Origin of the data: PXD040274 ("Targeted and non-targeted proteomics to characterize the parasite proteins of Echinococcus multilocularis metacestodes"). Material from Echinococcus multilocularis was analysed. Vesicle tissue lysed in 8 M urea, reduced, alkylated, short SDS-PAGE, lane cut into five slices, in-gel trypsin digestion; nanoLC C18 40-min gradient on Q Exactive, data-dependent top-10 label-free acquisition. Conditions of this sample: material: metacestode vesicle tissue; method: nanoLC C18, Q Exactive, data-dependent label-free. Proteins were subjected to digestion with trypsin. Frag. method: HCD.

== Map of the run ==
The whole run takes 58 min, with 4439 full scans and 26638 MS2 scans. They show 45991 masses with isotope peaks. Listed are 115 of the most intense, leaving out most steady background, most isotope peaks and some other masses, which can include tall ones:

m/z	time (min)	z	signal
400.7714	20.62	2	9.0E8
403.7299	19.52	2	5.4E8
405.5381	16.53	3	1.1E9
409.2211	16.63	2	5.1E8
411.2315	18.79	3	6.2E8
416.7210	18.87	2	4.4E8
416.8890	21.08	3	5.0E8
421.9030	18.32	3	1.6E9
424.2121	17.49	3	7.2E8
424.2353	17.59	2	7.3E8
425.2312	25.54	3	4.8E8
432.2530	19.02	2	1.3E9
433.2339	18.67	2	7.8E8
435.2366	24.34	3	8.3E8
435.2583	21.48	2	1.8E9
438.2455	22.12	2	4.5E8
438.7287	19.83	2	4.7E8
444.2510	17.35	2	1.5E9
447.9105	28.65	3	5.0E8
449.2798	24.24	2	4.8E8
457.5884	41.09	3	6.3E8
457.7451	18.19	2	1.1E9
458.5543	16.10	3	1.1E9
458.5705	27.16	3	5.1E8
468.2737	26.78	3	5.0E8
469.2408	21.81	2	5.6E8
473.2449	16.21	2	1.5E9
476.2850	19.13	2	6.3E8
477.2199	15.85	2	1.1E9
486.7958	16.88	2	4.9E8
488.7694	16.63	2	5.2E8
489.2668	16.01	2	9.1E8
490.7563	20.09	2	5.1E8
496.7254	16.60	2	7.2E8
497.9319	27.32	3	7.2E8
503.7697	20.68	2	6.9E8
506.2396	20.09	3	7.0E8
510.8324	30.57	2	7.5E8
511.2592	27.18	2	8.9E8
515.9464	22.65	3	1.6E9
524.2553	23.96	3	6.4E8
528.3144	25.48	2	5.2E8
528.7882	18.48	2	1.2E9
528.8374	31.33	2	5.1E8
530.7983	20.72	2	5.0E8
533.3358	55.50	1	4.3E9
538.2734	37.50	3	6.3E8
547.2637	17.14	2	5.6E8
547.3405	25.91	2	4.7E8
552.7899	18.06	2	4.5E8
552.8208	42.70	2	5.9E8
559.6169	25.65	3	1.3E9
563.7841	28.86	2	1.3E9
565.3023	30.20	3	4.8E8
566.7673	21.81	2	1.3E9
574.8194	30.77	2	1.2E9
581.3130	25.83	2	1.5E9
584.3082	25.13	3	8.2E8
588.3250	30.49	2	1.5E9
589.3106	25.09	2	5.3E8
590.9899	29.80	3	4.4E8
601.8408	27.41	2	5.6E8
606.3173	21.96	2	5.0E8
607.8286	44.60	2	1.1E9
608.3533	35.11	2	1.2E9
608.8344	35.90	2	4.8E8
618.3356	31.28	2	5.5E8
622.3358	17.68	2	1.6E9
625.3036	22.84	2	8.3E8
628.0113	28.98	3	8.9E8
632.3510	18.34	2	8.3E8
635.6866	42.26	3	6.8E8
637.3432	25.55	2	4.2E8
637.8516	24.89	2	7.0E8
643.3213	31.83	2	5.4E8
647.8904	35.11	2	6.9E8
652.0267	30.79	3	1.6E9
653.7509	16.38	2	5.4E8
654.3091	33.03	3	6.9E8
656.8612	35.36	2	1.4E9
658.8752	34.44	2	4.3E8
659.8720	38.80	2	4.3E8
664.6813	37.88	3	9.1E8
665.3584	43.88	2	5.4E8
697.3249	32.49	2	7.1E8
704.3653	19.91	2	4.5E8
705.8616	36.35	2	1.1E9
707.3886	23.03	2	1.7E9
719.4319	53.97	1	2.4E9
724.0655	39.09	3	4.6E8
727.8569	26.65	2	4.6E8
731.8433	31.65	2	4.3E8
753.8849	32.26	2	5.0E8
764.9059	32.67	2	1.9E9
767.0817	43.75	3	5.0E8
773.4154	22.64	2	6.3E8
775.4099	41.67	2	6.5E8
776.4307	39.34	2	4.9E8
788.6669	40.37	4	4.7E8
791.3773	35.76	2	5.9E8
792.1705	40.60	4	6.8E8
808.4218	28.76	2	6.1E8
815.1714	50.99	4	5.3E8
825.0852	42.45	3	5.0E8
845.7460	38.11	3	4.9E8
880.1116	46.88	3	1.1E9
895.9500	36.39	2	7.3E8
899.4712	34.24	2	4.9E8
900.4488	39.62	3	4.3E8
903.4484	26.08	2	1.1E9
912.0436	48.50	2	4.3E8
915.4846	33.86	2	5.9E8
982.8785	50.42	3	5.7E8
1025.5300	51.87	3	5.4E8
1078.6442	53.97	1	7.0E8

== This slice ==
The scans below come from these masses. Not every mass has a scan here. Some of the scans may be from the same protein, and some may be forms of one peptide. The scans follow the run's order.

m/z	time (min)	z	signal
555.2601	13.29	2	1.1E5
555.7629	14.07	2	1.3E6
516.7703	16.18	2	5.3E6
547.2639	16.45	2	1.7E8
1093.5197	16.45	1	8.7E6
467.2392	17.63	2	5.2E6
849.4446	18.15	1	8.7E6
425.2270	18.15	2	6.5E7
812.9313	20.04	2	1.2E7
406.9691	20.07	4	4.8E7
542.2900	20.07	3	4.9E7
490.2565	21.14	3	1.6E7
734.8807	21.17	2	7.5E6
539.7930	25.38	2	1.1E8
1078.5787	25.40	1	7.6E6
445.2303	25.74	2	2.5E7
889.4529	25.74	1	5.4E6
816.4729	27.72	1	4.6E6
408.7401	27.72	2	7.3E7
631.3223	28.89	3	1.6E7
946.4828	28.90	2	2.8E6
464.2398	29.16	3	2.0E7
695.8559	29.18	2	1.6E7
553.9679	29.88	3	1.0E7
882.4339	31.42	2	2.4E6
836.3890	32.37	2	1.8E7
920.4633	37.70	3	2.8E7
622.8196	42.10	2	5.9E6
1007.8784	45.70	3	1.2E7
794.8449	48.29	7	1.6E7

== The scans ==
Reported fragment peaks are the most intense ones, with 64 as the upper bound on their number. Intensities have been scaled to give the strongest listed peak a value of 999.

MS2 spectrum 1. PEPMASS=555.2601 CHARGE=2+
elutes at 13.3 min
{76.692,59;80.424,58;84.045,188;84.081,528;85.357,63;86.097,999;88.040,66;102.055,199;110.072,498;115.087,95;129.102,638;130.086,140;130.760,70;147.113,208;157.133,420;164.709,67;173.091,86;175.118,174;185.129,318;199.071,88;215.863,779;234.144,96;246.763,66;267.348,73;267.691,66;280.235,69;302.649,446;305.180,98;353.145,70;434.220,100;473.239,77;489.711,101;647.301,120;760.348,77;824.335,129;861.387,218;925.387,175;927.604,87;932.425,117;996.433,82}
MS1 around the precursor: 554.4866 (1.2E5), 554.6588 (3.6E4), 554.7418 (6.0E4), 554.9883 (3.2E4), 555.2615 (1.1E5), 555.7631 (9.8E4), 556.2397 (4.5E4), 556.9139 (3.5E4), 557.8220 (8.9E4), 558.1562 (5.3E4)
Best candidate: IATNM[Oxidation]EEASK
Probability correct: 99%
Matched peaks: y(1) (147.113); y(2) (234.144); y(3) (305.180); y(4) (434.220); y(7) (824.335); y(8) (925.387); y(9) (996.433); b(2) (185.129); y(1)-H2O (129.102); y(1)-NH3 (130.086); y(7)-CH4SO (760.348); y(8)-CH4SO (861.387); y(9)-CH4SO (932.425); y(9)-H2O^2 (489.711); a(2) (157.133); immonium E-H2O (84.045); immonium K-NH3 (84.081); immonium L/I (86.097); immonium E (102.055)

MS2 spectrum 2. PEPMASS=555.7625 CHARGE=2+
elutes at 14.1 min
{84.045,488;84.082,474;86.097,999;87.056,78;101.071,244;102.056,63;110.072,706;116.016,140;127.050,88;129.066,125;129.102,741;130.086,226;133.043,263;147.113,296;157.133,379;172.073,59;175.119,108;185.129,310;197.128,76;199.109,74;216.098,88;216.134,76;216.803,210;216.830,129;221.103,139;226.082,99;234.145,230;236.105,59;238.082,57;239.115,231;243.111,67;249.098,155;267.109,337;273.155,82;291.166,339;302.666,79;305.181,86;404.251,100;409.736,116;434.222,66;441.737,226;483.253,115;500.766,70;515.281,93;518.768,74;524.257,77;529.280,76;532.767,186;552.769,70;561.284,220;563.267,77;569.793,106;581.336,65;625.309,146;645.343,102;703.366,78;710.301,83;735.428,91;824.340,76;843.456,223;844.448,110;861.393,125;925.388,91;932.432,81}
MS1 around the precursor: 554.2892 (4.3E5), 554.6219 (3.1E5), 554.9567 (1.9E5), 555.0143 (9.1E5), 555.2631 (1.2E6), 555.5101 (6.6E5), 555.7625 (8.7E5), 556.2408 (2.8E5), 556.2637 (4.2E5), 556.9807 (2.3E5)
Best candidate: IATNM[Oxidation]EEASK selected as M+1
Probability correct: 99%
Matched peaks: y(1) (147.113); y(2) (234.145); y(3) (305.181); y(4) (434.222); y(5) (563.267); y(6) (710.301); y(7) (824.340); y(8) (925.388); b(2) (185.129); y(1)-H2O (129.102); y(1)-NH3 (130.086); y(2)-H2O (216.134); y(8)-CH4SO (861.393); y(9)-CH4SO (932.432); b(5)-CH4SO (483.253); a(2) (157.133); immonium E-H2O (84.045); immonium K-NH3 (84.082); immonium L/I (86.097); immonium N (87.056); immonium E (102.056)

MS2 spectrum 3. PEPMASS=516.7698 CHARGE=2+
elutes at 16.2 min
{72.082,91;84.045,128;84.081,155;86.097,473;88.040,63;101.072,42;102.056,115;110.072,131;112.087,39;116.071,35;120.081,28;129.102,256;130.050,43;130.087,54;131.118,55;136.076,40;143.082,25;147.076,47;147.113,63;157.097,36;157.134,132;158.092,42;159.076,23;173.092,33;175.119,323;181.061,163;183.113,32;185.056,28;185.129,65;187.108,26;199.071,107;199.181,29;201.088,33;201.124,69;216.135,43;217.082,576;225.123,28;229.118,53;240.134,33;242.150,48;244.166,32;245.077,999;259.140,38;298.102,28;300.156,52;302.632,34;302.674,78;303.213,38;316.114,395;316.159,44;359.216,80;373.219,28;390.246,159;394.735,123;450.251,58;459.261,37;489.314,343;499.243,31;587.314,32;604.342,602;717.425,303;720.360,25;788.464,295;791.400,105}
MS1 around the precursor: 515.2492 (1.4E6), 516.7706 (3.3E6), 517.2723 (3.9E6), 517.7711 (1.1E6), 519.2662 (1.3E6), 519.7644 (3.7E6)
Best candidate: DEALDVSKR
Probability correct: 99%
Matched peaks: y(1) (175.119); y(2) (303.213); y(3) (390.246); y(4) (489.314); y(5) (604.342); y(5)^2 (302.674); y(6) (717.425); y(6)^2 (359.216); y(7) (788.464); y(7)^2 (394.735); y(8)^2 (459.261); b(2) (245.077); b(3) (316.114); y(1)-NH3 (158.092); y(3)-NH3 (373.219); y(5)-NH3 (587.314); y(8)-H2O^2 (450.251); b(3)-H2O (298.102); a(1) (88.040); a(2) (217.082); internal AL-CO (157.134); internal EA-CO (173.092); internal AL (185.129); internal VS (187.108); internal EA (201.088); internal LD-CO (201.124); internal SK (216.135); internal LD (229.118); internal ALD (300.156); immonium V (72.082); immonium E-H2O (84.045); immonium K-NH3 (84.081); immonium L/I (86.097); immonium E (102.056); immonium R-NH3 (112.087)

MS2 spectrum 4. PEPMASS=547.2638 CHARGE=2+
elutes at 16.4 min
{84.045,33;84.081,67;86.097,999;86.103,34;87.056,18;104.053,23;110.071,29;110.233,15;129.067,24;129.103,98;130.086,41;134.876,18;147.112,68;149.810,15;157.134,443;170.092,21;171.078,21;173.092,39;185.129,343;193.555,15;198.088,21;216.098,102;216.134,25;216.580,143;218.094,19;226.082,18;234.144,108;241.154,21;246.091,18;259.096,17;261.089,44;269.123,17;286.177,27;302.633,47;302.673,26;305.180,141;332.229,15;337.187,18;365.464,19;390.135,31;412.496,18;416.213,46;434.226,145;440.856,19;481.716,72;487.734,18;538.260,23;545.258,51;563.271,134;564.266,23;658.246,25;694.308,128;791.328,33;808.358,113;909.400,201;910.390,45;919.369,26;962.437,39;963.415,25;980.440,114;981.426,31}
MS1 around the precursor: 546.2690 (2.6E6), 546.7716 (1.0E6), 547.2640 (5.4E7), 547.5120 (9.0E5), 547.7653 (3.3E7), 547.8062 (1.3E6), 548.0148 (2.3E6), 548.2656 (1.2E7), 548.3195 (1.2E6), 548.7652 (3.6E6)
Compared with scan 1, the neutral mass is about 15.99 Da lighter. The peaks in common include that scan's b(2), y(1), y(2), y(3) and y(4). Shifted by that mass: that scan's y(7) to 808.358, y(8) to 909.400, y(9) to 980.440.
Best candidate: IATNMEEASK
Probability correct: 99%
Matched peaks: y(1) (147.112); y(2) (234.144); y(3) (305.180); y(4) (434.226); y(5) (563.271); y(6) (694.308); y(7) (808.358); y(8) (909.400); y(9) (980.440); b(2) (185.129); b(3) (286.177); y(1)-H2O (129.103); y(1)-NH3 (130.086); y(2)-H2O (216.134); y(4)-H2O (416.213); y(5)-H2O (545.258); y(7)-NH3 (791.328); y(9)-H2O (962.437); y(9)-NH3 (963.415); y(9)-H2O^2 (481.716); a(2) (157.134); prec-H2O^2 (538.260); internal AT (173.092); internal TN-H2O (198.088); internal TN (216.098); internal NM-CO (218.094); internal NM (246.091); internal ME (261.089); internal MEE (390.135); immonium E-H2O (84.045); immonium K-NH3 (84.081); immonium L/I (86.097); immonium N (87.056); immonium M (104.053)

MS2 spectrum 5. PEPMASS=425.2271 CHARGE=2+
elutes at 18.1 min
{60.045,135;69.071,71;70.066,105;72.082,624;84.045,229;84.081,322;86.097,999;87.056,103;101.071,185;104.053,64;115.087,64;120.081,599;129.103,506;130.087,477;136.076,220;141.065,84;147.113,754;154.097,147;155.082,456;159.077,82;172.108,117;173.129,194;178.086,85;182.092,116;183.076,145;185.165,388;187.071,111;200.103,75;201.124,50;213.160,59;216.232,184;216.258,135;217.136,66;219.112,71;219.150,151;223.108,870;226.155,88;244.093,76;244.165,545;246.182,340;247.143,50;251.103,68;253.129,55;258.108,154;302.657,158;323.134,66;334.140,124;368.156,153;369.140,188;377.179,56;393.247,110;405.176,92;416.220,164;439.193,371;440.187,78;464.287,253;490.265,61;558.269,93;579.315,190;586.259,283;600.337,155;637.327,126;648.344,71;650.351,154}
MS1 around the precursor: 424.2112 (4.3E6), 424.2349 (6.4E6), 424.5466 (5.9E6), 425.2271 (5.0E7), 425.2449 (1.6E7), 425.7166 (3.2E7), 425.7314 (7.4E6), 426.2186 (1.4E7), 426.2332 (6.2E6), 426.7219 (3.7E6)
Best candidate: QAADAFVK
Probability correct: 99%
Matched peaks: y(1) (147.113); y(2) (246.182); y(3) (393.247); y(4) (464.287); y(5) (579.315); y(6) (650.351); b(2) (200.103); y(1)-H2O (129.103); y(1)-NH3 (130.087); b(2)-H2O (182.092); b(2)-NH3 (183.076); b(3)-H2O (253.129); b(4)-H2O (368.156); b(4)-NH3 (369.140); b(5)-H2O (439.193); b(6)-H2O (586.259); a(1) (101.071); a(2) (172.108); prec-H2O^2 (416.220); internal AD-CO (159.077); internal AD (187.071); internal AF (219.112); internal FV-CO (219.150); internal FV (247.143); internal AAD (258.108); internal DAF (334.140); internal ADAF (405.176); immonium V (72.082); immonium Q-NH3 (84.045); immonium K-NH3 (84.081); immonium F (120.081)

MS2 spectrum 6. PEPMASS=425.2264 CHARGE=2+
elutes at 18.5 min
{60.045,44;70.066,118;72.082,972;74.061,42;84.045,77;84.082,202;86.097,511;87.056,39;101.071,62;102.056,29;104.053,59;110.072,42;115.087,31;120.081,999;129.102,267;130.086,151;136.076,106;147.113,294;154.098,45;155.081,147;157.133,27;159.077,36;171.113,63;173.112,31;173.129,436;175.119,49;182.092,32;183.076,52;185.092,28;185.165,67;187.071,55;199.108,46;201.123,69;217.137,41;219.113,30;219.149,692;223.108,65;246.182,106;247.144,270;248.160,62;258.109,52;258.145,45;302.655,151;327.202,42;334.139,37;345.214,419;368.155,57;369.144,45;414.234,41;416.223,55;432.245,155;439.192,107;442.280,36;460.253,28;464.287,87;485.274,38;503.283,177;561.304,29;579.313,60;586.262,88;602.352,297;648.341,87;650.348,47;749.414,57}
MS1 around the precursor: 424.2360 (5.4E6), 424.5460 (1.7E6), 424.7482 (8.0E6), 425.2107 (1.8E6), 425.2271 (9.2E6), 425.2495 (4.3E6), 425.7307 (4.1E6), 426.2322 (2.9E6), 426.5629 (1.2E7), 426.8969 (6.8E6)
Same precursor as scan 5 and at about the same time. Recurring here: scan 5's y(1), y(2), y(4), y(5) and y(6).
Best candidate: QAADAFVK
Probability correct: 99%
Matched peaks: y(1) (147.113); y(2) (246.182); y(4) (464.287); y(5) (579.313); y(6) (650.348); y(1)-H2O (129.102); y(1)-NH3 (130.086); y(5)-H2O (561.304); b(2)-H2O (182.092); b(2)-NH3 (183.076); b(4)-H2O (368.155); b(4)-NH3 (369.144); b(5)-H2O (439.192); b(6)-H2O (586.262); a(1) (101.071); prec-H2O^2 (416.223); internal AAD (258.109); internal DAF (334.139); immonium V (72.082); immonium Q-NH3 (84.045); immonium K-NH3 (84.082); immonium F (120.081)
Probable second peptide in the scan: VFVASPTK (2+, m/z 424.75): b(2) (247.144); y(2) (248.160); y(3) (345.214); y(4) (432.245); y(5) (503.283); y(6) (602.352)

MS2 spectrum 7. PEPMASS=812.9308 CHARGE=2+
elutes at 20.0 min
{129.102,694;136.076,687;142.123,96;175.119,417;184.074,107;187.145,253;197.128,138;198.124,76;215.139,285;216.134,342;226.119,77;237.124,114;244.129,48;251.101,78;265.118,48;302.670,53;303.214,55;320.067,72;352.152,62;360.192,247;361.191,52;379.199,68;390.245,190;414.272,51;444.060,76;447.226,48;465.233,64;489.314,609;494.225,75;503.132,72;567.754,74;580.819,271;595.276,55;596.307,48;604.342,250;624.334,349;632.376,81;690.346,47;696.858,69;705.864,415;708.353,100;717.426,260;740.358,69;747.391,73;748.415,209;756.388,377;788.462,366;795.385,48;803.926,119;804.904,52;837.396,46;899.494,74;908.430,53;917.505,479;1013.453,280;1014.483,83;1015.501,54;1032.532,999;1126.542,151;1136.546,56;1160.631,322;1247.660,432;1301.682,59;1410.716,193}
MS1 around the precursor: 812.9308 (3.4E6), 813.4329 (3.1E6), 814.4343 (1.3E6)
Compared with scan 3, this peptide measures about 592.32 Da heavier. Shared peaks include that scan's y(1), y(2), y(3), y(4), y(5), y(6) and y(7). Moved by the same mass: scan 3's b(2) to 837.396 (b(7) here), b(3) to 908.430 (b(8) here).
Best candidate: ITYSKDEALDVSKR
Probability correct: 99%
Matched peaks: y(1) (175.119); y(2) (303.214); y(3) (390.245); y(4) (489.314); y(5) (604.342); y(6) (717.426); y(7) (788.462); y(8) (917.505); y(9) (1032.532); y(10) (1160.631); y(10)^2 (580.819); y(11) (1247.660); y(11)^2 (624.334); y(12) (1410.716); y(12)^2 (705.864); y(13)^2 (756.388); b(2) (215.139); b(4) (465.233); b(6) (708.353); b(7) (837.396); b(8) (908.430); b(10) (1136.546); y(8)-H2O (899.494); y(9)-NH3 (1015.501); y(12)-H2O^2 (696.858); b(2)-H2O (197.128); b(3)-H2O (360.192); b(4)-H2O (447.226); b(6)-H2O (690.346); a(2) (187.145); prec-H2O^2 (803.926); internal SK-H2O (198.124); internal SK (216.134); internal TY-CO (237.124); internal KD (244.129); internal YS (251.101); internal TY (265.118); internal TYS (352.152); internal YSK (379.199); internal YSKD (494.225); immonium Y (136.076)

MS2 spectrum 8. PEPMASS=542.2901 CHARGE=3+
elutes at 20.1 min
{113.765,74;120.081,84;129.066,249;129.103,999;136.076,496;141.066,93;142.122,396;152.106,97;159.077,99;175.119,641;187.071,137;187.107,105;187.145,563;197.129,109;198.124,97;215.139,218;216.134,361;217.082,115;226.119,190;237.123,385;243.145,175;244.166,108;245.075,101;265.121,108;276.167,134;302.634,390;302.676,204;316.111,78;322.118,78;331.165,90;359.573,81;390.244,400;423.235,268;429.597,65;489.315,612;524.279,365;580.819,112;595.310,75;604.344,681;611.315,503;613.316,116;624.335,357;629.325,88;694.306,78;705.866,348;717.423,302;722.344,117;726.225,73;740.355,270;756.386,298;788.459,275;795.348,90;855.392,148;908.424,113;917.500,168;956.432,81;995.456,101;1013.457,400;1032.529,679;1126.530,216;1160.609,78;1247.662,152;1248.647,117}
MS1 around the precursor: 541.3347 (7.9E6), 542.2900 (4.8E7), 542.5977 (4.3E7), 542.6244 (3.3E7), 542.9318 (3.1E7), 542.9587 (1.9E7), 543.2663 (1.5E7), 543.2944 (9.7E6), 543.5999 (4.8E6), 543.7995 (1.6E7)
Same neutral mass as scan 7, in a different charge state and at about the same time. Shared peaks include that scan's y(8), y(9), y(10), y(10)^2, y(11), y(11)^2, y(12)^2 and y(13)^2.
Best candidate: ITYSKDEALDVSKR
Probability correct: 99%
Matched peaks: y(1) (175.119); y(3) (390.244); y(4) (489.315); y(5) (604.344); y(5)^2 (302.676); y(6) (717.423); y(7) (788.459); y(8) (917.500); y(9) (1032.529); y(10) (1160.609); y(10)^2 (580.819); y(11) (1247.662); y(11)^2 (624.335); y(12)^2 (705.866); y(13)^2 (756.386); b(2) (215.139); b(8) (908.424); b(2)-H2O (197.129); a(2) (187.145); internal VS (187.107); internal SK-H2O (198.124); internal SK (216.134); internal DE-CO (217.082); internal DE (245.075); internal DEA (316.111); immonium Y (136.076)
Probable second peptide in the scan: AGENKLGTDESTFTR (3+, m/z 542.60): b(2) (129.066); y(2) (276.167); y(3) (423.235); y(4) (524.279); y(5) (611.315); y(6) (740.355); y(8) (956.432); y(9) (1013.457); y(10) (1126.530)

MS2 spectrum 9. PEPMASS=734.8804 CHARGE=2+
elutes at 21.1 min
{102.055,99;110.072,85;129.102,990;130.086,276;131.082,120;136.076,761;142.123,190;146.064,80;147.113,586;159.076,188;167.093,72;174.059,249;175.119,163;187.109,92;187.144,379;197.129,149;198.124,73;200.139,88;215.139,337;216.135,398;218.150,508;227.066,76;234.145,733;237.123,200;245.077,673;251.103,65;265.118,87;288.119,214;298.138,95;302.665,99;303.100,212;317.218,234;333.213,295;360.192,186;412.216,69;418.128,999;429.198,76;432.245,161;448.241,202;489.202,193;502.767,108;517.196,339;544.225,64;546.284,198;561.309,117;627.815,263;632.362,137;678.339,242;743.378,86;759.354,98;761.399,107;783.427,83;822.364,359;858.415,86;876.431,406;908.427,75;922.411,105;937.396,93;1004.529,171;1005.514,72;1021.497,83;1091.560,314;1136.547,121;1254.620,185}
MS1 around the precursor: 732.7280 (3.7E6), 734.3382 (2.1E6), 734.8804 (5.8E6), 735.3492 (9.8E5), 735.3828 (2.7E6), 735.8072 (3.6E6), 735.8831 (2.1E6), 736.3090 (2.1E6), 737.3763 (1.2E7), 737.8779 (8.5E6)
Relative to scan 7, the neutral mass is about 156.10 Da lighter. Shared peaks include scan 7's b(2) and b(10). Moved by the same mass: that scan's y(2) to 147.113 (y(1) here), y(3) to 234.145 (y(2) here), y(4) to 333.213 (y(3) here), y(5) to 448.241 (y(4) here), y(7) to 632.362 (y(6) here).
Best candidate: ITYSKDEALDVSK
Probability correct: 99%
Matched peaks: y(1) (147.113); y(2) (234.145); y(3) (333.213); y(4) (448.241); y(6) (632.362); y(7) (761.399); y(8) (876.431); y(9) (1004.529); y(9)^2 (502.767); y(10) (1091.560); y(10)^2 (546.284); y(11) (1254.620); y(11)^2 (627.815); y(12)^2 (678.339); b(2) (215.139); b(10) (1136.547); y(1)-H2O (129.102); y(1)-NH3 (130.086); y(2)-H2O (216.135); y(8)-H2O (858.415); b(2)-H2O (197.129); b(3)-H2O (360.192); a(2) (187.144); internal VS (187.109); internal DE-H2O (227.066); internal TY-CO (237.123); internal DE (245.077); internal YS (251.103); internal TY (265.118); internal DEAL (429.198); immonium E (102.055); immonium Y (136.076)

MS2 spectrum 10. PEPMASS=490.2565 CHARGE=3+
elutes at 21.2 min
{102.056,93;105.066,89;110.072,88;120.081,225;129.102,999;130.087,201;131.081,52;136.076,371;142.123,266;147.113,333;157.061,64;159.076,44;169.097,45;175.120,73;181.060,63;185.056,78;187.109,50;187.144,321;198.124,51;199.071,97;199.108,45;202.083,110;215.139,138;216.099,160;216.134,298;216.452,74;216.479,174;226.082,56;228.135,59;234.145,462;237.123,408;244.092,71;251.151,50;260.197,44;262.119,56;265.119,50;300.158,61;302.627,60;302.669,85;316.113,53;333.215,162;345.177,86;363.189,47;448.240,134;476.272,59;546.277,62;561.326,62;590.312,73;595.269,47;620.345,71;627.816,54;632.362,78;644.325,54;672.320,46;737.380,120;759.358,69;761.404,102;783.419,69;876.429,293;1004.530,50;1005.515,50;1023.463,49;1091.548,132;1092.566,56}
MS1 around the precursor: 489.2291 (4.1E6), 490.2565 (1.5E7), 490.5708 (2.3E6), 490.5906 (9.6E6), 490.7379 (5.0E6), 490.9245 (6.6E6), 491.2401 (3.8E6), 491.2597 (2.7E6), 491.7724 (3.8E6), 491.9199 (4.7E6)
Same neutral mass as scan 9, in a different charge state and at about the same time. Recurring here: that scan's y(2), y(3), y(4), y(6), y(7), y(8), y(9) and y(11)^2.
Best candidate: ITYSKDEALDVSK
Probability correct: 99%
Matched peaks: y(1) (147.113); y(2) (234.145); y(3) (333.215); y(4) (448.240); y(5) (561.326); y(6) (632.362); y(7) (761.404); y(8) (876.429); y(9) (1004.530); y(11)^2 (627.816); b(2) (215.139); y(1)-H2O (129.102); y(1)-NH3 (130.087); y(2)-H2O (216.134); a(2) (187.144); internal ALD (300.158); internal DEA (316.113); immonium E (102.056); immonium Y (136.076)

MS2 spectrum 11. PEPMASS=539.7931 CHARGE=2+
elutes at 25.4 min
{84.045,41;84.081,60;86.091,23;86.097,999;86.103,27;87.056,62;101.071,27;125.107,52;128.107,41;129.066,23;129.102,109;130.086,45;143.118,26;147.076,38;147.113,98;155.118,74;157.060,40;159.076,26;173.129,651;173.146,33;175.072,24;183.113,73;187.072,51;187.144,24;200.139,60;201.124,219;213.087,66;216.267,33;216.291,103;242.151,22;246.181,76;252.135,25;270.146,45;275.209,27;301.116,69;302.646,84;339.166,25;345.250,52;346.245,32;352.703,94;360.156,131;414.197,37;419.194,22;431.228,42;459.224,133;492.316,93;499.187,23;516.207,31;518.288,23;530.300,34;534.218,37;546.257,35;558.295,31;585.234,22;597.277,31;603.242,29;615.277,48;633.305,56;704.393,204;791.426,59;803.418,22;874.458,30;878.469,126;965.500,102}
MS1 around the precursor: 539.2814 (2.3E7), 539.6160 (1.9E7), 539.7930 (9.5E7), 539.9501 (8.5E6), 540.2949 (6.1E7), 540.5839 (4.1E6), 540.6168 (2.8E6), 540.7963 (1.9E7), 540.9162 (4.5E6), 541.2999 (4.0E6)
Best candidate: LSSSPDFVVK
Probability correct: 99%
Matched peaks: y(1) (147.113); y(2) (246.181); y(3) (345.250); y(4) (492.316); y(6) (704.393); y(6)^2 (352.703); y(7) (791.426); y(8) (878.469); y(9) (965.500); b(2) (201.124); y(1)-H2O (129.102); y(1)-NH3 (130.086); y(8)-NH3^2 (431.228); b(2)-H2O (183.113); b(3)-H2O (270.146); a(2) (173.129); internal SS-CO (147.076); internal SS-H2O (157.060); internal SS (175.072); internal PD (213.087); internal PDF (360.156); internal PDFV (459.224); internal PDFVV (558.295); immonium K-NH3 (84.081); immonium L/I (86.097)

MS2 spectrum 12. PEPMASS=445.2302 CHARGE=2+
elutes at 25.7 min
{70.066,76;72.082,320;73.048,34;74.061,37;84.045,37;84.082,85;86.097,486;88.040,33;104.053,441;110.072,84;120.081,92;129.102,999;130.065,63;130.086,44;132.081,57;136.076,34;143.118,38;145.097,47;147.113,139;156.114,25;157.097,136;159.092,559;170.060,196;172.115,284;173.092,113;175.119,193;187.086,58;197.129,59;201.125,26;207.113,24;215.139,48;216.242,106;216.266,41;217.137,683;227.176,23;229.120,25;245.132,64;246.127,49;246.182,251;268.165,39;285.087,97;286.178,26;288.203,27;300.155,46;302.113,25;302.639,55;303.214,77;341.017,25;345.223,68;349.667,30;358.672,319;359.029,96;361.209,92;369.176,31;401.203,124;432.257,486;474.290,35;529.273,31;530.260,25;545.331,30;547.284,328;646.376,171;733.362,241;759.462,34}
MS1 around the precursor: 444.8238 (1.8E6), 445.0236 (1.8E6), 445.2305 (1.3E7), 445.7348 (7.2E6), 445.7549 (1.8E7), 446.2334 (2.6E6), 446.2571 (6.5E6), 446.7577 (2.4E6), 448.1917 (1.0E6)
Best candidate: GVWDSGLR
Probability correct: 99%
Matched peaks: y(1) (175.119); y(2) (288.203); y(3) (345.223); y(4) (432.257); y(5) (547.284); y(6) (733.362); b(2) (157.097); y(5)-H2O (529.273); y(5)-NH3 (530.260); y(6)-NH3^2 (358.672); a(2) (129.102); internal WD (302.113); immonium V (72.082); immonium L/I (86.097); immonium D (88.040); immonium W (159.092)
Probable second peptide in the scan: MLTAIDVK (2+, m/z 445.75): y(1) (147.113); b(2) (245.132); y(2) (246.182); y(3) (361.209); y(4) (474.290); y(5) (545.331); y(6) (646.376); y(7) (759.462)

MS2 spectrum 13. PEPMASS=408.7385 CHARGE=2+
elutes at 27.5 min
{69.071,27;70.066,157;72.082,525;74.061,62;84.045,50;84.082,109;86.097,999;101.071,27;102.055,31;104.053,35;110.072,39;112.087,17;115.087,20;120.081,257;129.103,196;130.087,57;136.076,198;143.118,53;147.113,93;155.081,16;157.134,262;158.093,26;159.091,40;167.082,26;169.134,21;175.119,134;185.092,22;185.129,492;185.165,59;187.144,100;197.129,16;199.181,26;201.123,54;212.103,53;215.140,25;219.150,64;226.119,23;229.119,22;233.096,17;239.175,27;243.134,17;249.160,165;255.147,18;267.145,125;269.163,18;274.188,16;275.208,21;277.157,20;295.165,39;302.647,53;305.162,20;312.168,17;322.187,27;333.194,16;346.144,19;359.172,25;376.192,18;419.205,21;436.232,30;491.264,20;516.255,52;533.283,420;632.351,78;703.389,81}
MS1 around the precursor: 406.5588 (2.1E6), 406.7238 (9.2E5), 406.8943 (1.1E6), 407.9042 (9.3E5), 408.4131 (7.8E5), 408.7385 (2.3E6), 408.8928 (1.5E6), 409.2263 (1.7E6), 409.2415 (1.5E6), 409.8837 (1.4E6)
Best candidate: IAVPNFR
Probability correct: 99%
Matched peaks: y(1) (175.119); y(2) (322.187); y(3) (436.232); y(4) (533.283); y(4)^2 (267.145); y(5) (632.351); y(6) (703.389); b(2) (185.129); y(1)-NH3 (158.093); y(2)-NH3 (305.162); y(3)-NH3 (419.205); y(4)-NH3 (516.255); a(2) (157.134); internal VP-CO (169.134); internal VP (197.129); internal PN (212.103); internal PNF (359.172); immonium P (70.066); immonium V (72.082); immonium L/I (86.097); immonium R-NH3 (112.087); immonium F (120.081)

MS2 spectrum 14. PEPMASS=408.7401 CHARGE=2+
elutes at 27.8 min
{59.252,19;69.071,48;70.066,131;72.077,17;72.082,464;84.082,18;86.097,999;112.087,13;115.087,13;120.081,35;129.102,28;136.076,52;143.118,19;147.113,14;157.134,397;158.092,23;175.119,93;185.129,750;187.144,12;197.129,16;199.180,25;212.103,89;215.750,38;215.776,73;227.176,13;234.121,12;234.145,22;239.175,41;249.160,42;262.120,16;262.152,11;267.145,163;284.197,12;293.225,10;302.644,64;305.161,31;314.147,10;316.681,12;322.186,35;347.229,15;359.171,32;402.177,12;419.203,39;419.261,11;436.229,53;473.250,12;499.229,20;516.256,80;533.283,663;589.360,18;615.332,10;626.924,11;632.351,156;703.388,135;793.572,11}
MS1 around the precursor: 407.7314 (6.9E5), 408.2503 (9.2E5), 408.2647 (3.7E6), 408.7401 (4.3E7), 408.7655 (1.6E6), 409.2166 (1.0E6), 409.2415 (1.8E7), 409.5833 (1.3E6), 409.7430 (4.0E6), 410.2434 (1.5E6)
The same precursor as scan 13 and at about the same time. Recurring here: scan 13's b(2), y(1), y(2), y(3), y(4), y(4)^2, y(5) and y(6).
Best candidate: IAVPNFR
Probability correct: 99%
Matched peaks: y(1) (175.119); y(2) (322.186); y(3) (436.229); y(4) (533.283); y(4)^2 (267.145); y(5) (632.351); y(5)^2 (316.681); y(6) (703.388); b(2) (185.129); b(3) (284.197); y(1)-NH3 (158.092); y(2)-NH3 (305.161); y(3)-NH3 (419.203); y(4)-NH3 (516.256); a(2) (157.134); internal VP (197.129); internal PN (212.103); internal NF-CO (234.121); internal NF (262.120); internal PNF (359.171); immonium P (70.066); immonium V (72.082); immonium L/I (86.097); immonium R-NH3 (112.087); immonium F (120.081)

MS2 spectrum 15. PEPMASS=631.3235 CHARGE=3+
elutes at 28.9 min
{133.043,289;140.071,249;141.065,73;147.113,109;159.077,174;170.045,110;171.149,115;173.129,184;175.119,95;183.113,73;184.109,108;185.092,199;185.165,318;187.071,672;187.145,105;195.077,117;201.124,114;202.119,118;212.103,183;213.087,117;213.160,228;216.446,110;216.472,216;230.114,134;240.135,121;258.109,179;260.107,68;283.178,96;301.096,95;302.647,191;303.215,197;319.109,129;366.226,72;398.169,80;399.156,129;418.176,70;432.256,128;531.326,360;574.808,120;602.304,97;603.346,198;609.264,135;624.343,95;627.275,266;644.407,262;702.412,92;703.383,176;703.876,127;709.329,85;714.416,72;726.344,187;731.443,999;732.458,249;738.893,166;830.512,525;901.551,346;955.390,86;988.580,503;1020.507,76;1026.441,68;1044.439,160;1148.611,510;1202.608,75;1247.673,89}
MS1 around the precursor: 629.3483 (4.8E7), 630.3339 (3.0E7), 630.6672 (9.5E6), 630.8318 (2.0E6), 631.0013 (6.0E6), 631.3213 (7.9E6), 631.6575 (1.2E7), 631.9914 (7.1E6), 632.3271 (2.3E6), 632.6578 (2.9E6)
Best candidate: QTGEAGTVC[Carbamidomethyl]SAVSIVERK
Probability correct: 99%
Matched peaks: y(1) (147.113); y(2) (303.215); y(3) (432.256); y(4) (531.326); y(5) (644.407); y(6) (731.443); y(6)^2 (366.226); y(7) (830.512); y(8) (901.551); y(9) (988.580); y(10) (1148.611); y(10)^2 (574.808); y(11) (1247.673); y(11)^2 (624.343); y(13)^2 (703.383); y(14)^2 (738.893); b(2) (230.114); y(6)-NH3 (714.416); b(2)-H2O (212.103); b(2)-NH3 (213.087); b(4)-H2O (398.169); b(4)-NH3 (399.156); b(7)-H2O (627.275); b(8)-H2O (726.344); b(11)-H2O (1044.439); a(2) (202.119); internal TG-H2O (141.065); internal TG (159.077); internal TV-CO (173.129); internal TV-H2O (183.113); internal IV-CO (185.165); internal GE (187.071); internal TV (201.124); internal IV (213.160); internal GEA (258.109); internal VC[Carbamidomethyl] (260.107); internal C[Carbamidomethyl]SA-H2O (301.096); internal C[Carbamidomethyl]SA (319.109); internal GTVC[Carbamidomethyl] (418.176); immonium C(cam) (133.043)

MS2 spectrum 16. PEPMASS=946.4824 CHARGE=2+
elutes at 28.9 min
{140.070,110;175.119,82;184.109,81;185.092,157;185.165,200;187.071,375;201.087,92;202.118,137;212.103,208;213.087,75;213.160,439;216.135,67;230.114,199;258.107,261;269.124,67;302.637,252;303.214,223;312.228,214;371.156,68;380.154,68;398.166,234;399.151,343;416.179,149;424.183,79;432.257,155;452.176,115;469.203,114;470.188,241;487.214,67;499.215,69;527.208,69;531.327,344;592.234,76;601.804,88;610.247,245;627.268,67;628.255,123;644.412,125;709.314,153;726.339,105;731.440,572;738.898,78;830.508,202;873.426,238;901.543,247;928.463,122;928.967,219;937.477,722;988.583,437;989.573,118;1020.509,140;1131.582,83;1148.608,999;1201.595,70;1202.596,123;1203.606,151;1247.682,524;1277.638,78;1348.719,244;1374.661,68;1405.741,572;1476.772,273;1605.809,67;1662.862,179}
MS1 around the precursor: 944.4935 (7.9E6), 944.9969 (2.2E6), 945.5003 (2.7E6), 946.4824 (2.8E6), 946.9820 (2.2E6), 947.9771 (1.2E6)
Same neutral mass as scan 15, at another charge and at about the same time. The peaks in common include that scan's y(5), y(6), y(7), y(8), y(9), y(10), y(11) and y(14)^2.
Best candidate: QTGEAGTVC[Carbamidomethyl]SAVSIVERK
Probability correct: 99%
Matched peaks: y(2) (303.214); y(3) (432.257); y(4) (531.327); y(5) (644.412); y(6) (731.440); y(7) (830.508); y(8) (901.543); y(9) (988.583); y(10) (1148.608); y(11) (1247.682); y(12) (1348.719); y(13) (1405.741); y(14) (1476.772); y(14)^2 (738.898); y(15) (1605.809); y(16) (1662.862); b(2) (230.114); b(4) (416.179); b(5) (487.214); b(17)^2 (873.426); y(10)-NH3 (1131.582); b(2)-H2O (212.103); b(2)-NH3 (213.087); b(3)-H2O (269.124); b(4)-H2O (398.166); b(4)-NH3 (399.151); b(5)-H2O (469.203); b(5)-NH3 (470.188); b(6)-NH3 (527.208); b(7)-H2O (627.268); b(7)-NH3 (628.255); b(8)-H2O (726.339); a(2) (202.118); prec-H2O^2 (937.477); internal IV-CO (185.165); internal GE (187.071); internal EA (201.087); internal IV (213.160); internal GEA (258.107)

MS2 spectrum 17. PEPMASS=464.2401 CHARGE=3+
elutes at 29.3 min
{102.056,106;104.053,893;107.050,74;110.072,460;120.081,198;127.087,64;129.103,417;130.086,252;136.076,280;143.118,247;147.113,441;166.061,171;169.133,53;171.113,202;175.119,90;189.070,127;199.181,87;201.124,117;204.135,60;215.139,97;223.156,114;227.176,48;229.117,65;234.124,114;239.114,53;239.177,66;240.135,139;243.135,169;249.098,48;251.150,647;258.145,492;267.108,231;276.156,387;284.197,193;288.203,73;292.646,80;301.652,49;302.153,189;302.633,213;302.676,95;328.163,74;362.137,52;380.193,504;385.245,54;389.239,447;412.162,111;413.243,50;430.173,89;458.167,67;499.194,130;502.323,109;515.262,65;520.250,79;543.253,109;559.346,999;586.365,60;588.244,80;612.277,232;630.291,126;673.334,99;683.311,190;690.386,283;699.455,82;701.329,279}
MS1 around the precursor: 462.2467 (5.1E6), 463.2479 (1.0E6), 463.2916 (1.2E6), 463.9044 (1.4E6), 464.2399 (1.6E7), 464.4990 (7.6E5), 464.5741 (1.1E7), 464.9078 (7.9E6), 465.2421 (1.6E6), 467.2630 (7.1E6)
Best candidate: IHEYSAMGLLEK
Probability correct: 99%
Matched peaks: y(1) (147.113); y(2) (276.156); y(3) (389.239); y(4) (502.323); y(5) (559.346); y(6) (690.386); b(2) (251.150); b(3) (380.193); b(4) (543.253); b(5) (630.291); b(6) (701.329); y(1)-H2O (129.103); y(1)-NH3 (130.086); y(2)-H2O (258.145); b(5)-H2O (612.277); b(6)-H2O (683.311); a(2) (223.156); a(4) (515.262); a(6) (673.334); internal GL-CO (143.118); internal GL (171.113); internal MG (189.070); internal LL-CO (199.181); internal LE-CO (215.139); internal LL (227.176); internal HE-CO (239.114); internal LE (243.135); internal HE-H2O (249.098); internal HE (267.108); internal GLL (284.197); internal MGL (302.153); internal HEY-H2O (412.162); internal GLLE (413.243); internal HEY (430.173); immonium E (102.056); immonium M (104.053); immonium H (110.072); immonium Y (136.076)

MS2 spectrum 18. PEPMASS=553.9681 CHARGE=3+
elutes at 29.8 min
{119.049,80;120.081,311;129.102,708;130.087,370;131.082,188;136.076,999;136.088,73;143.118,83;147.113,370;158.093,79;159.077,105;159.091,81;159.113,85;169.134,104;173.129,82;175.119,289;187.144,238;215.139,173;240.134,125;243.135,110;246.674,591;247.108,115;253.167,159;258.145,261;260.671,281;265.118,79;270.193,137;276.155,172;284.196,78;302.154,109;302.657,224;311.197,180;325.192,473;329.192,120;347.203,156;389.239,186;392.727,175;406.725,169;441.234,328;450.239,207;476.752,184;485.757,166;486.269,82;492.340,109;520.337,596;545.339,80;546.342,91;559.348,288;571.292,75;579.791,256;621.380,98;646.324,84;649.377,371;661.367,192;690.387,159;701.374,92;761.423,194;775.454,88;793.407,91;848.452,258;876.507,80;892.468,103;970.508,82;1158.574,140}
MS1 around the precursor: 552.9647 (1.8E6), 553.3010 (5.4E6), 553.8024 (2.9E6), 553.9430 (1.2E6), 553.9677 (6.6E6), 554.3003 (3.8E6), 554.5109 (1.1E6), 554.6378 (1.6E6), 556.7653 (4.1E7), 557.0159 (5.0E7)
Compared with scan 17, this peptide measures about 269.18 Da heavier. Shared peaks include scan 17's y(1), y(2), y(3), y(5) and y(6). Shifted by that mass: scan 17's b(2) to 520.337 (b(4) here), b(3) to 649.377 (b(5) here), b(6) to 970.508 (b(8) here).
Best candidate: LRIHEYSAMGLLEK
Probability correct: 99%
Matched peaks: y(1) (147.113); y(2) (276.155); y(3) (389.239); y(5) (559.348); y(6) (690.387); y(7) (761.423); y(8) (848.452); b(2) (270.193); b(4) (520.337); b(4)^2 (260.671); b(5) (649.377); b(5)^2 (325.192); b(6)^2 (406.725); b(7)^2 (450.239); b(8) (970.508); b(8)^2 (485.757); b(10) (1158.574); b(10)^2 (579.791); y(1)-H2O (129.102); y(1)-NH3 (130.087); y(2)-H2O (258.145); b(2)-NH3 (253.167); b(7)-H2O^2 (441.234); b(8)-H2O^2 (476.752); a(4) (492.340); a(5) (621.380); internal SA-CO (131.082); internal SA (159.077); internal LE-CO (215.139); internal LE (243.135); internal GLL (284.196); internal MGL (302.154); immonium Y (136.076)

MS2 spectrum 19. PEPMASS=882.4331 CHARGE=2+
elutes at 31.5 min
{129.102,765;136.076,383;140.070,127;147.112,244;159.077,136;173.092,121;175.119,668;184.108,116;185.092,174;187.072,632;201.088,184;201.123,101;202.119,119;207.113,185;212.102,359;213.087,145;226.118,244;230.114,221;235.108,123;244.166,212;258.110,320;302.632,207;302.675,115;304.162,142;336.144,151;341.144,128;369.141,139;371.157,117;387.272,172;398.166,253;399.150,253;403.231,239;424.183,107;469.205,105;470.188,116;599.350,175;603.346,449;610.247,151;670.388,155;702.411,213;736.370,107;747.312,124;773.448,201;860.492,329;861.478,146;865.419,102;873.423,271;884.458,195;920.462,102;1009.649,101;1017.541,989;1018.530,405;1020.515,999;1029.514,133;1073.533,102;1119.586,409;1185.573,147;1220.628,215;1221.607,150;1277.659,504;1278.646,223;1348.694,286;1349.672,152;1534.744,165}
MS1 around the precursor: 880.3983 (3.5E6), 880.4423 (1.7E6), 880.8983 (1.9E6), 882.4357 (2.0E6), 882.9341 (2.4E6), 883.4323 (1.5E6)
Relative to scan 15, the neutral mass is about 128.10 Da lighter. The peaks in common include scan 15's b(2). Moved by the same mass: scan 15's y(2) to 175.119 (y(1) here), y(3) to 304.162 (y(2) here), y(4) to 403.231 (y(3) here), y(6) to 603.346 (y(5) here), y(7) to 702.411 (y(6) here).
Best candidate: QTGEAGTVC[Carbamidomethyl]SAVSIVER
Probability correct: 99%
Matched peaks: y(1) (175.119); y(2) (304.162); y(3) (403.231); y(5) (603.346); y(6) (702.411); y(7) (773.448); y(8) (860.492); y(9) (1020.515); y(10) (1119.586); y(11) (1220.628); y(12) (1277.659); y(13) (1348.694); y(15) (1534.744); b(2) (230.114); b(2)-H2O (212.102); b(2)-NH3 (213.087); b(4)-H2O (398.166); b(4)-NH3 (399.150); b(5)-H2O (469.205); b(5)-NH3 (470.188); a(2) (202.119); prec-H2O^2 (873.423); internal TG (159.077); internal EA-CO (173.092); internal GE (187.072); internal EA (201.088); internal TV (201.123); internal GEA (258.110)

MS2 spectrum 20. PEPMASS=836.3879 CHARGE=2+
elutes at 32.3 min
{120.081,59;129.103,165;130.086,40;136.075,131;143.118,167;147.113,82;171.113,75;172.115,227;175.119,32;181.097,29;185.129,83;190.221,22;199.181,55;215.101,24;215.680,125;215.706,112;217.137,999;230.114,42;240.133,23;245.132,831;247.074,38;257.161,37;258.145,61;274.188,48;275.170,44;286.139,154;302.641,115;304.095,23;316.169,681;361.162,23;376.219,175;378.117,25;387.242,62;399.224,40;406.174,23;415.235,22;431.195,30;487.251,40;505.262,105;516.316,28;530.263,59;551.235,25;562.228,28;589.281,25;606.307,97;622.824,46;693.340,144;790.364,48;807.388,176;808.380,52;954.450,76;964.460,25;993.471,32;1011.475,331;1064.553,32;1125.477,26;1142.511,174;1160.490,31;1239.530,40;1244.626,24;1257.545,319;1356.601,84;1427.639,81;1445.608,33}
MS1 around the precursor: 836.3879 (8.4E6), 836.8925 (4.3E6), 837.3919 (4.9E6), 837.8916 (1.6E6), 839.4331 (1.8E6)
Best candidate: MLAVDMGFNSTETQK
Probability correct: 99%
Matched peaks: y(1) (147.113); y(2) (275.170); y(3) (376.219); y(4) (505.262); y(5) (606.307); y(6) (693.340); y(7) (807.388); y(8) (954.450); y(9) (1011.475); y(10) (1142.511); y(11) (1257.545); y(12) (1356.601); y(13) (1427.639); b(2) (245.132); b(3) (316.169); b(4) (415.235); b(5) (530.263); y(1)-H2O (129.103); y(1)-NH3 (130.086); y(2)-H2O (257.161); y(2)-NH3 (258.145); y(4)-H2O (487.251); y(5)-NH3 (589.281); y(7)-NH3 (790.364); y(9)-H2O (993.471); y(10)-NH3 (1125.477); y(11)-H2O (1239.530); a(2) (217.137); a(4) (387.242); internal AV-CO (143.118); internal AV (171.113); internal LA (185.129); internal VD (215.101); internal TQ (230.114); internal DM (247.074); internal AVD (286.139); internal DMG (304.095); internal LAVD (399.224); internal GFNS (406.174); immonium F (120.081)

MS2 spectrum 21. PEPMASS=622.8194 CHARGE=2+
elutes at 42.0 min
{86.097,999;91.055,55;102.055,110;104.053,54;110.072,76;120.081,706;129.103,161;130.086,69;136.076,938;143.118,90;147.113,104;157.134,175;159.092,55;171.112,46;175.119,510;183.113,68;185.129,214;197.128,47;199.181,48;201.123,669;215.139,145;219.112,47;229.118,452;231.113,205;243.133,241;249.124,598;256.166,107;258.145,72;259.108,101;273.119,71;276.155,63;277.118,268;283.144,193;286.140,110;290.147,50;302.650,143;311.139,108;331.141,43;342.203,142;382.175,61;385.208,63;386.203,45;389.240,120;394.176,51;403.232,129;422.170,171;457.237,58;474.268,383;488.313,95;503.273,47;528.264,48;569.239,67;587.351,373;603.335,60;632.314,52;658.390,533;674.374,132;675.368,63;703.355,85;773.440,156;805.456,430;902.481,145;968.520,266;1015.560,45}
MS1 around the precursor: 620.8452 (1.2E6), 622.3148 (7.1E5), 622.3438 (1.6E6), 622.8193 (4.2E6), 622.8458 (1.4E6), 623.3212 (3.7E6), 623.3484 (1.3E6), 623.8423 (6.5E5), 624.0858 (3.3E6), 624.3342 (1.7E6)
Best candidate: EFYFAIALDR
Probability correct: 99%
Matched peaks: y(1) (175.119); y(2) (290.147); y(3) (403.232); y(4) (474.268); y(5) (587.351); y(6) (658.390); y(7) (805.456); y(8) (968.520); b(2) (277.118); y(2)-NH3 (273.119); y(3)-NH3 (386.203); y(4)-NH3 (457.237); b(2)-H2O (259.108); b(3)-H2O (422.170); b(4)-H2O (569.239); a(1) (102.055); a(2) (249.124); internal AI-CO (157.134); internal AI (185.129); internal LD-CO (201.123); internal FA (219.112); internal LD (229.118); internal AIA (256.166); internal FY-CO (283.144); internal FY (311.139); internal YFA (382.175); immonium L/I (86.097); immonium F (120.081); immonium Y (136.076)

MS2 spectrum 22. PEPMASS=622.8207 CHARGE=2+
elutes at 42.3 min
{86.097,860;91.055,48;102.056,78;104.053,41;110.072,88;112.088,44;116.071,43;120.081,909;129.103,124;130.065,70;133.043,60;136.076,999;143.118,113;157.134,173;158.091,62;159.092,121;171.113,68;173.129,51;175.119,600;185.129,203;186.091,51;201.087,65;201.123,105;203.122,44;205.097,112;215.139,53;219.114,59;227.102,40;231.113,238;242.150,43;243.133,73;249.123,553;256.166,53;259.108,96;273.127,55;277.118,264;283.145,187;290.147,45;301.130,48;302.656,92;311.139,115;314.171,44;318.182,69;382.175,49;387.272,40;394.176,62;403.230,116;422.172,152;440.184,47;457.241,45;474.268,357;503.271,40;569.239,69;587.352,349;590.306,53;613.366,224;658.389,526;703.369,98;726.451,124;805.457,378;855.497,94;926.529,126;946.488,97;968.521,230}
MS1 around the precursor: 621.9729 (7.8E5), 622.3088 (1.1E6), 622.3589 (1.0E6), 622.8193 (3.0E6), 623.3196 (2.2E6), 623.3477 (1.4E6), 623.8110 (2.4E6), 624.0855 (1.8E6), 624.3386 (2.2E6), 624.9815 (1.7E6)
Same precursor as scan 21 and at about the same time. Shared peaks include scan 21's y(1), y(2), y(3), y(4), y(5), y(6), y(7) and y(8).
Best candidate: EFYFAIALDR
Probability correct: 99%
Matched peaks: y(1) (175.119); y(2) (290.147); y(3) (403.230); y(4) (474.268); y(5) (587.352); y(6) (658.389); y(7) (805.457); y(8) (968.521); b(2) (277.118); b(3) (440.184); y(1)-NH3 (158.091); y(4)-NH3 (457.241); b(2)-H2O (259.108); b(3)-H2O (422.172); b(4)-H2O (569.239); a(1) (102.056); a(2) (249.123); internal AI-CO (157.134); internal AI (185.129); internal FA (219.114); internal AIA (256.166); internal FY-CO (283.145); internal FY (311.139); internal YFA (382.175); immonium L/I (86.097); immonium R-NH3 (112.088); immonium F (120.081); immonium Y (136.076)

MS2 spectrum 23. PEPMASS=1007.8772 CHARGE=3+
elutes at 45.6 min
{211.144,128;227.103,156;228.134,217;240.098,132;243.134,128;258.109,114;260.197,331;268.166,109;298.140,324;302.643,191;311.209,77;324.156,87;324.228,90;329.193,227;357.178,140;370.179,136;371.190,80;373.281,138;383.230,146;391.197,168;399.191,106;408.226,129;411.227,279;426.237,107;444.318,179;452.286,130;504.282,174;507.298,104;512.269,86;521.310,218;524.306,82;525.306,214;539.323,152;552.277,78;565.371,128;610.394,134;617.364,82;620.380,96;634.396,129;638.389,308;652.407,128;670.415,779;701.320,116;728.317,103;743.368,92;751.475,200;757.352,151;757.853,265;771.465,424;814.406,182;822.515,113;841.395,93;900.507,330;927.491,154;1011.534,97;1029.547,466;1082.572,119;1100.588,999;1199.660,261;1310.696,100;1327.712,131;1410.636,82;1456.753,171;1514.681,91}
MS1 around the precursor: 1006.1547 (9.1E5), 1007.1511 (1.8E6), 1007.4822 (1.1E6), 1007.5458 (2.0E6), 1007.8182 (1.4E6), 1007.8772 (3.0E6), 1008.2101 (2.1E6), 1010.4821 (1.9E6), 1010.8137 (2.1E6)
Best candidate: VSAGPIIIASSQGGVNIEQVAEETPEAIIK selected as M+1
Probability correct: 95%
Matched peaks: y(2) (260.197); y(3) (373.281); y(4) (444.318); y(6) (670.415); y(7) (771.465); y(8) (900.507); y(9) (1029.547); y(10) (1100.588); y(11) (1199.660); y(12) (1327.712); y(13) (1456.753); b(6) (525.306); b(7) (638.389); b(8) (751.475); b(9) (822.515); y(6)-H2O (652.407); y(9)-H2O (1011.534); y(10)-H2O (1082.572); y(12)-NH3 (1310.696); b(6)-H2O (507.298); b(7)-H2O (620.380); a(7) (610.394); internal PI (211.144); internal PE (227.103); internal NI (228.134); internal EQ-H2O (240.098); internal IE (243.134); internal EQ (258.109); internal GPI (268.166); internal PEA (298.140); internal PII (324.228); internal NIE (357.178); internal TPEA (399.191); internal PEAI (411.227); internal PEAII (524.306)

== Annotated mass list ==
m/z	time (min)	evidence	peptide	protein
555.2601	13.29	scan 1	IATNM[Oxidation]EEASK	Succinate--CoA ligase [ADP-forming] subunit beta, mitochondrial (A0A068XZR5)
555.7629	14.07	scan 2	IATNM[Oxidation]EEASK selected as M+1	Succinate--CoA ligase [ADP-forming] subunit beta, mitochondrial (A0A068XZR5)
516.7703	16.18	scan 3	DEALDVSKR	Succinate--CoA ligase [ADP-forming] subunit beta, mitochondrial (A0A068XZR5)
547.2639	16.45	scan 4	IATNMEEASK	Succinate--CoA ligase [ADP-forming] subunit beta, mitochondrial (A0A068XZR5)
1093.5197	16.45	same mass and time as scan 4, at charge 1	IATNMEEASK	Succinate--CoA ligase [ADP-forming] subunit beta, mitochondrial (A0A068XZR5)
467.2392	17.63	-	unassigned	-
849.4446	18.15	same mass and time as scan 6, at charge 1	QAADAFVK	Succinate--CoA ligase [ADP-forming] subunit beta, mitochondrial (A0A068XZR5)
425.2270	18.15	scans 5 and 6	QAADAFVK	Succinate--CoA ligase [ADP-forming] subunit beta, mitochondrial (A0A068XZR5)
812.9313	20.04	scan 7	ITYSKDEALDVSKR	Succinate--CoA ligase [ADP-forming] subunit beta, mitochondrial (A0A068XZR5)
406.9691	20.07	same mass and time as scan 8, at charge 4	ITYSKDEALDVSKR	Succinate--CoA ligase [ADP-forming] subunit beta, mitochondrial (A0A068XZR5)
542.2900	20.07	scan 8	ITYSKDEALDVSKR	Succinate--CoA ligase [ADP-forming] subunit beta, mitochondrial (A0A068XZR5)
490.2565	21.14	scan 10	ITYSKDEALDVSK	Succinate--CoA ligase [ADP-forming] subunit beta, mitochondrial (A0A068XZR5)
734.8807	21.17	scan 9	ITYSKDEALDVSK	Succinate--CoA ligase [ADP-forming] subunit beta, mitochondrial (A0A068XZR5)
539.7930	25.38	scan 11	LSSSPDFVVK	Succinate--CoA ligase [ADP-forming] subunit beta, mitochondrial (A0A068XZR5)
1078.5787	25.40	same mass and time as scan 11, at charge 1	LSSSPDFVVK	Succinate--CoA ligase [ADP-forming] subunit beta, mitochondrial (A0A068XZR5)
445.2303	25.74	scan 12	GVWDSGLR	Succinate--CoA ligase [ADP-forming] subunit beta, mitochondrial (A0A068XZR5)
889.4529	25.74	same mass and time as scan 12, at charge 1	GVWDSGLR	Succinate--CoA ligase [ADP-forming] subunit beta, mitochondrial (A0A068XZR5)
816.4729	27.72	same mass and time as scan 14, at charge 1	IAVPNFR	Succinate--CoA ligase [ADP-forming] subunit beta, mitochondrial (A0A068XZR5)
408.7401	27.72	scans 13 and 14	IAVPNFR	Succinate--CoA ligase [ADP-forming] subunit beta, mitochondrial (A0A068XZR5)
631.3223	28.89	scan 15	QTGEAGTVC[Carbamidomethyl]SAVSIVERK	Succinate--CoA ligase [ADP-forming] subunit beta, mitochondrial (A0A068XZR5)
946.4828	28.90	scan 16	QTGEAGTVC[Carbamidomethyl]SAVSIVERK	Succinate--CoA ligase [ADP-forming] subunit beta, mitochondrial (A0A068XZR5)
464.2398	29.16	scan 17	IHEYSAMGLLEK	Succinate--CoA ligase [ADP-forming] subunit beta, mitochondrial (A0A068XZR5)
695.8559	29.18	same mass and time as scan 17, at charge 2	IHEYSAMGLLEK	Succinate--CoA ligase [ADP-forming] subunit beta, mitochondrial (A0A068XZR5)
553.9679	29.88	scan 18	LRIHEYSAMGLLEK	Succinate--CoA ligase [ADP-forming] subunit beta, mitochondrial (A0A068XZR5)
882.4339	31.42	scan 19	QTGEAGTVC[Carbamidomethyl]SAVSIVER	Succinate--CoA ligase [ADP-forming] subunit beta, mitochondrial (A0A068XZR5)
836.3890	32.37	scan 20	MLAVDMGFNSTETQK	Succinate--CoA ligase [ADP-forming] subunit beta, mitochondrial (A0A068XZR5)
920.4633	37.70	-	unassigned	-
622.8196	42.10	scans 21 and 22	EFYFAIALDR	Succinate--CoA ligase [ADP-forming] subunit beta, mitochondrial (A0A068XZR5)
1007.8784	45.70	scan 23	VSAGPIIIASSQGGVNIEQVAEETPEAIIK selected as M+1	Succinate--CoA ligase [ADP-forming] subunit beta, mitochondrial (A0A068XZR5)
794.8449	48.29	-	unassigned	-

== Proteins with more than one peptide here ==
- Scans 1, 2, 3, 4, 5, 6, 7, 8, 9, 10, 11, 12, 13, 14, 15, 16, 17, 18, 19, 20, 21, 22 and 23: 15 peptides of Succinate--CoA ligase [ADP-forming] subunit beta, mitochondrial (EmuJ_000519200, A0A068XZR5). These scans cover residues 23-36, 39-55, 63-72, 83-90, 95-108, 118-135, 140-179 and 195-217 of its 438 residues.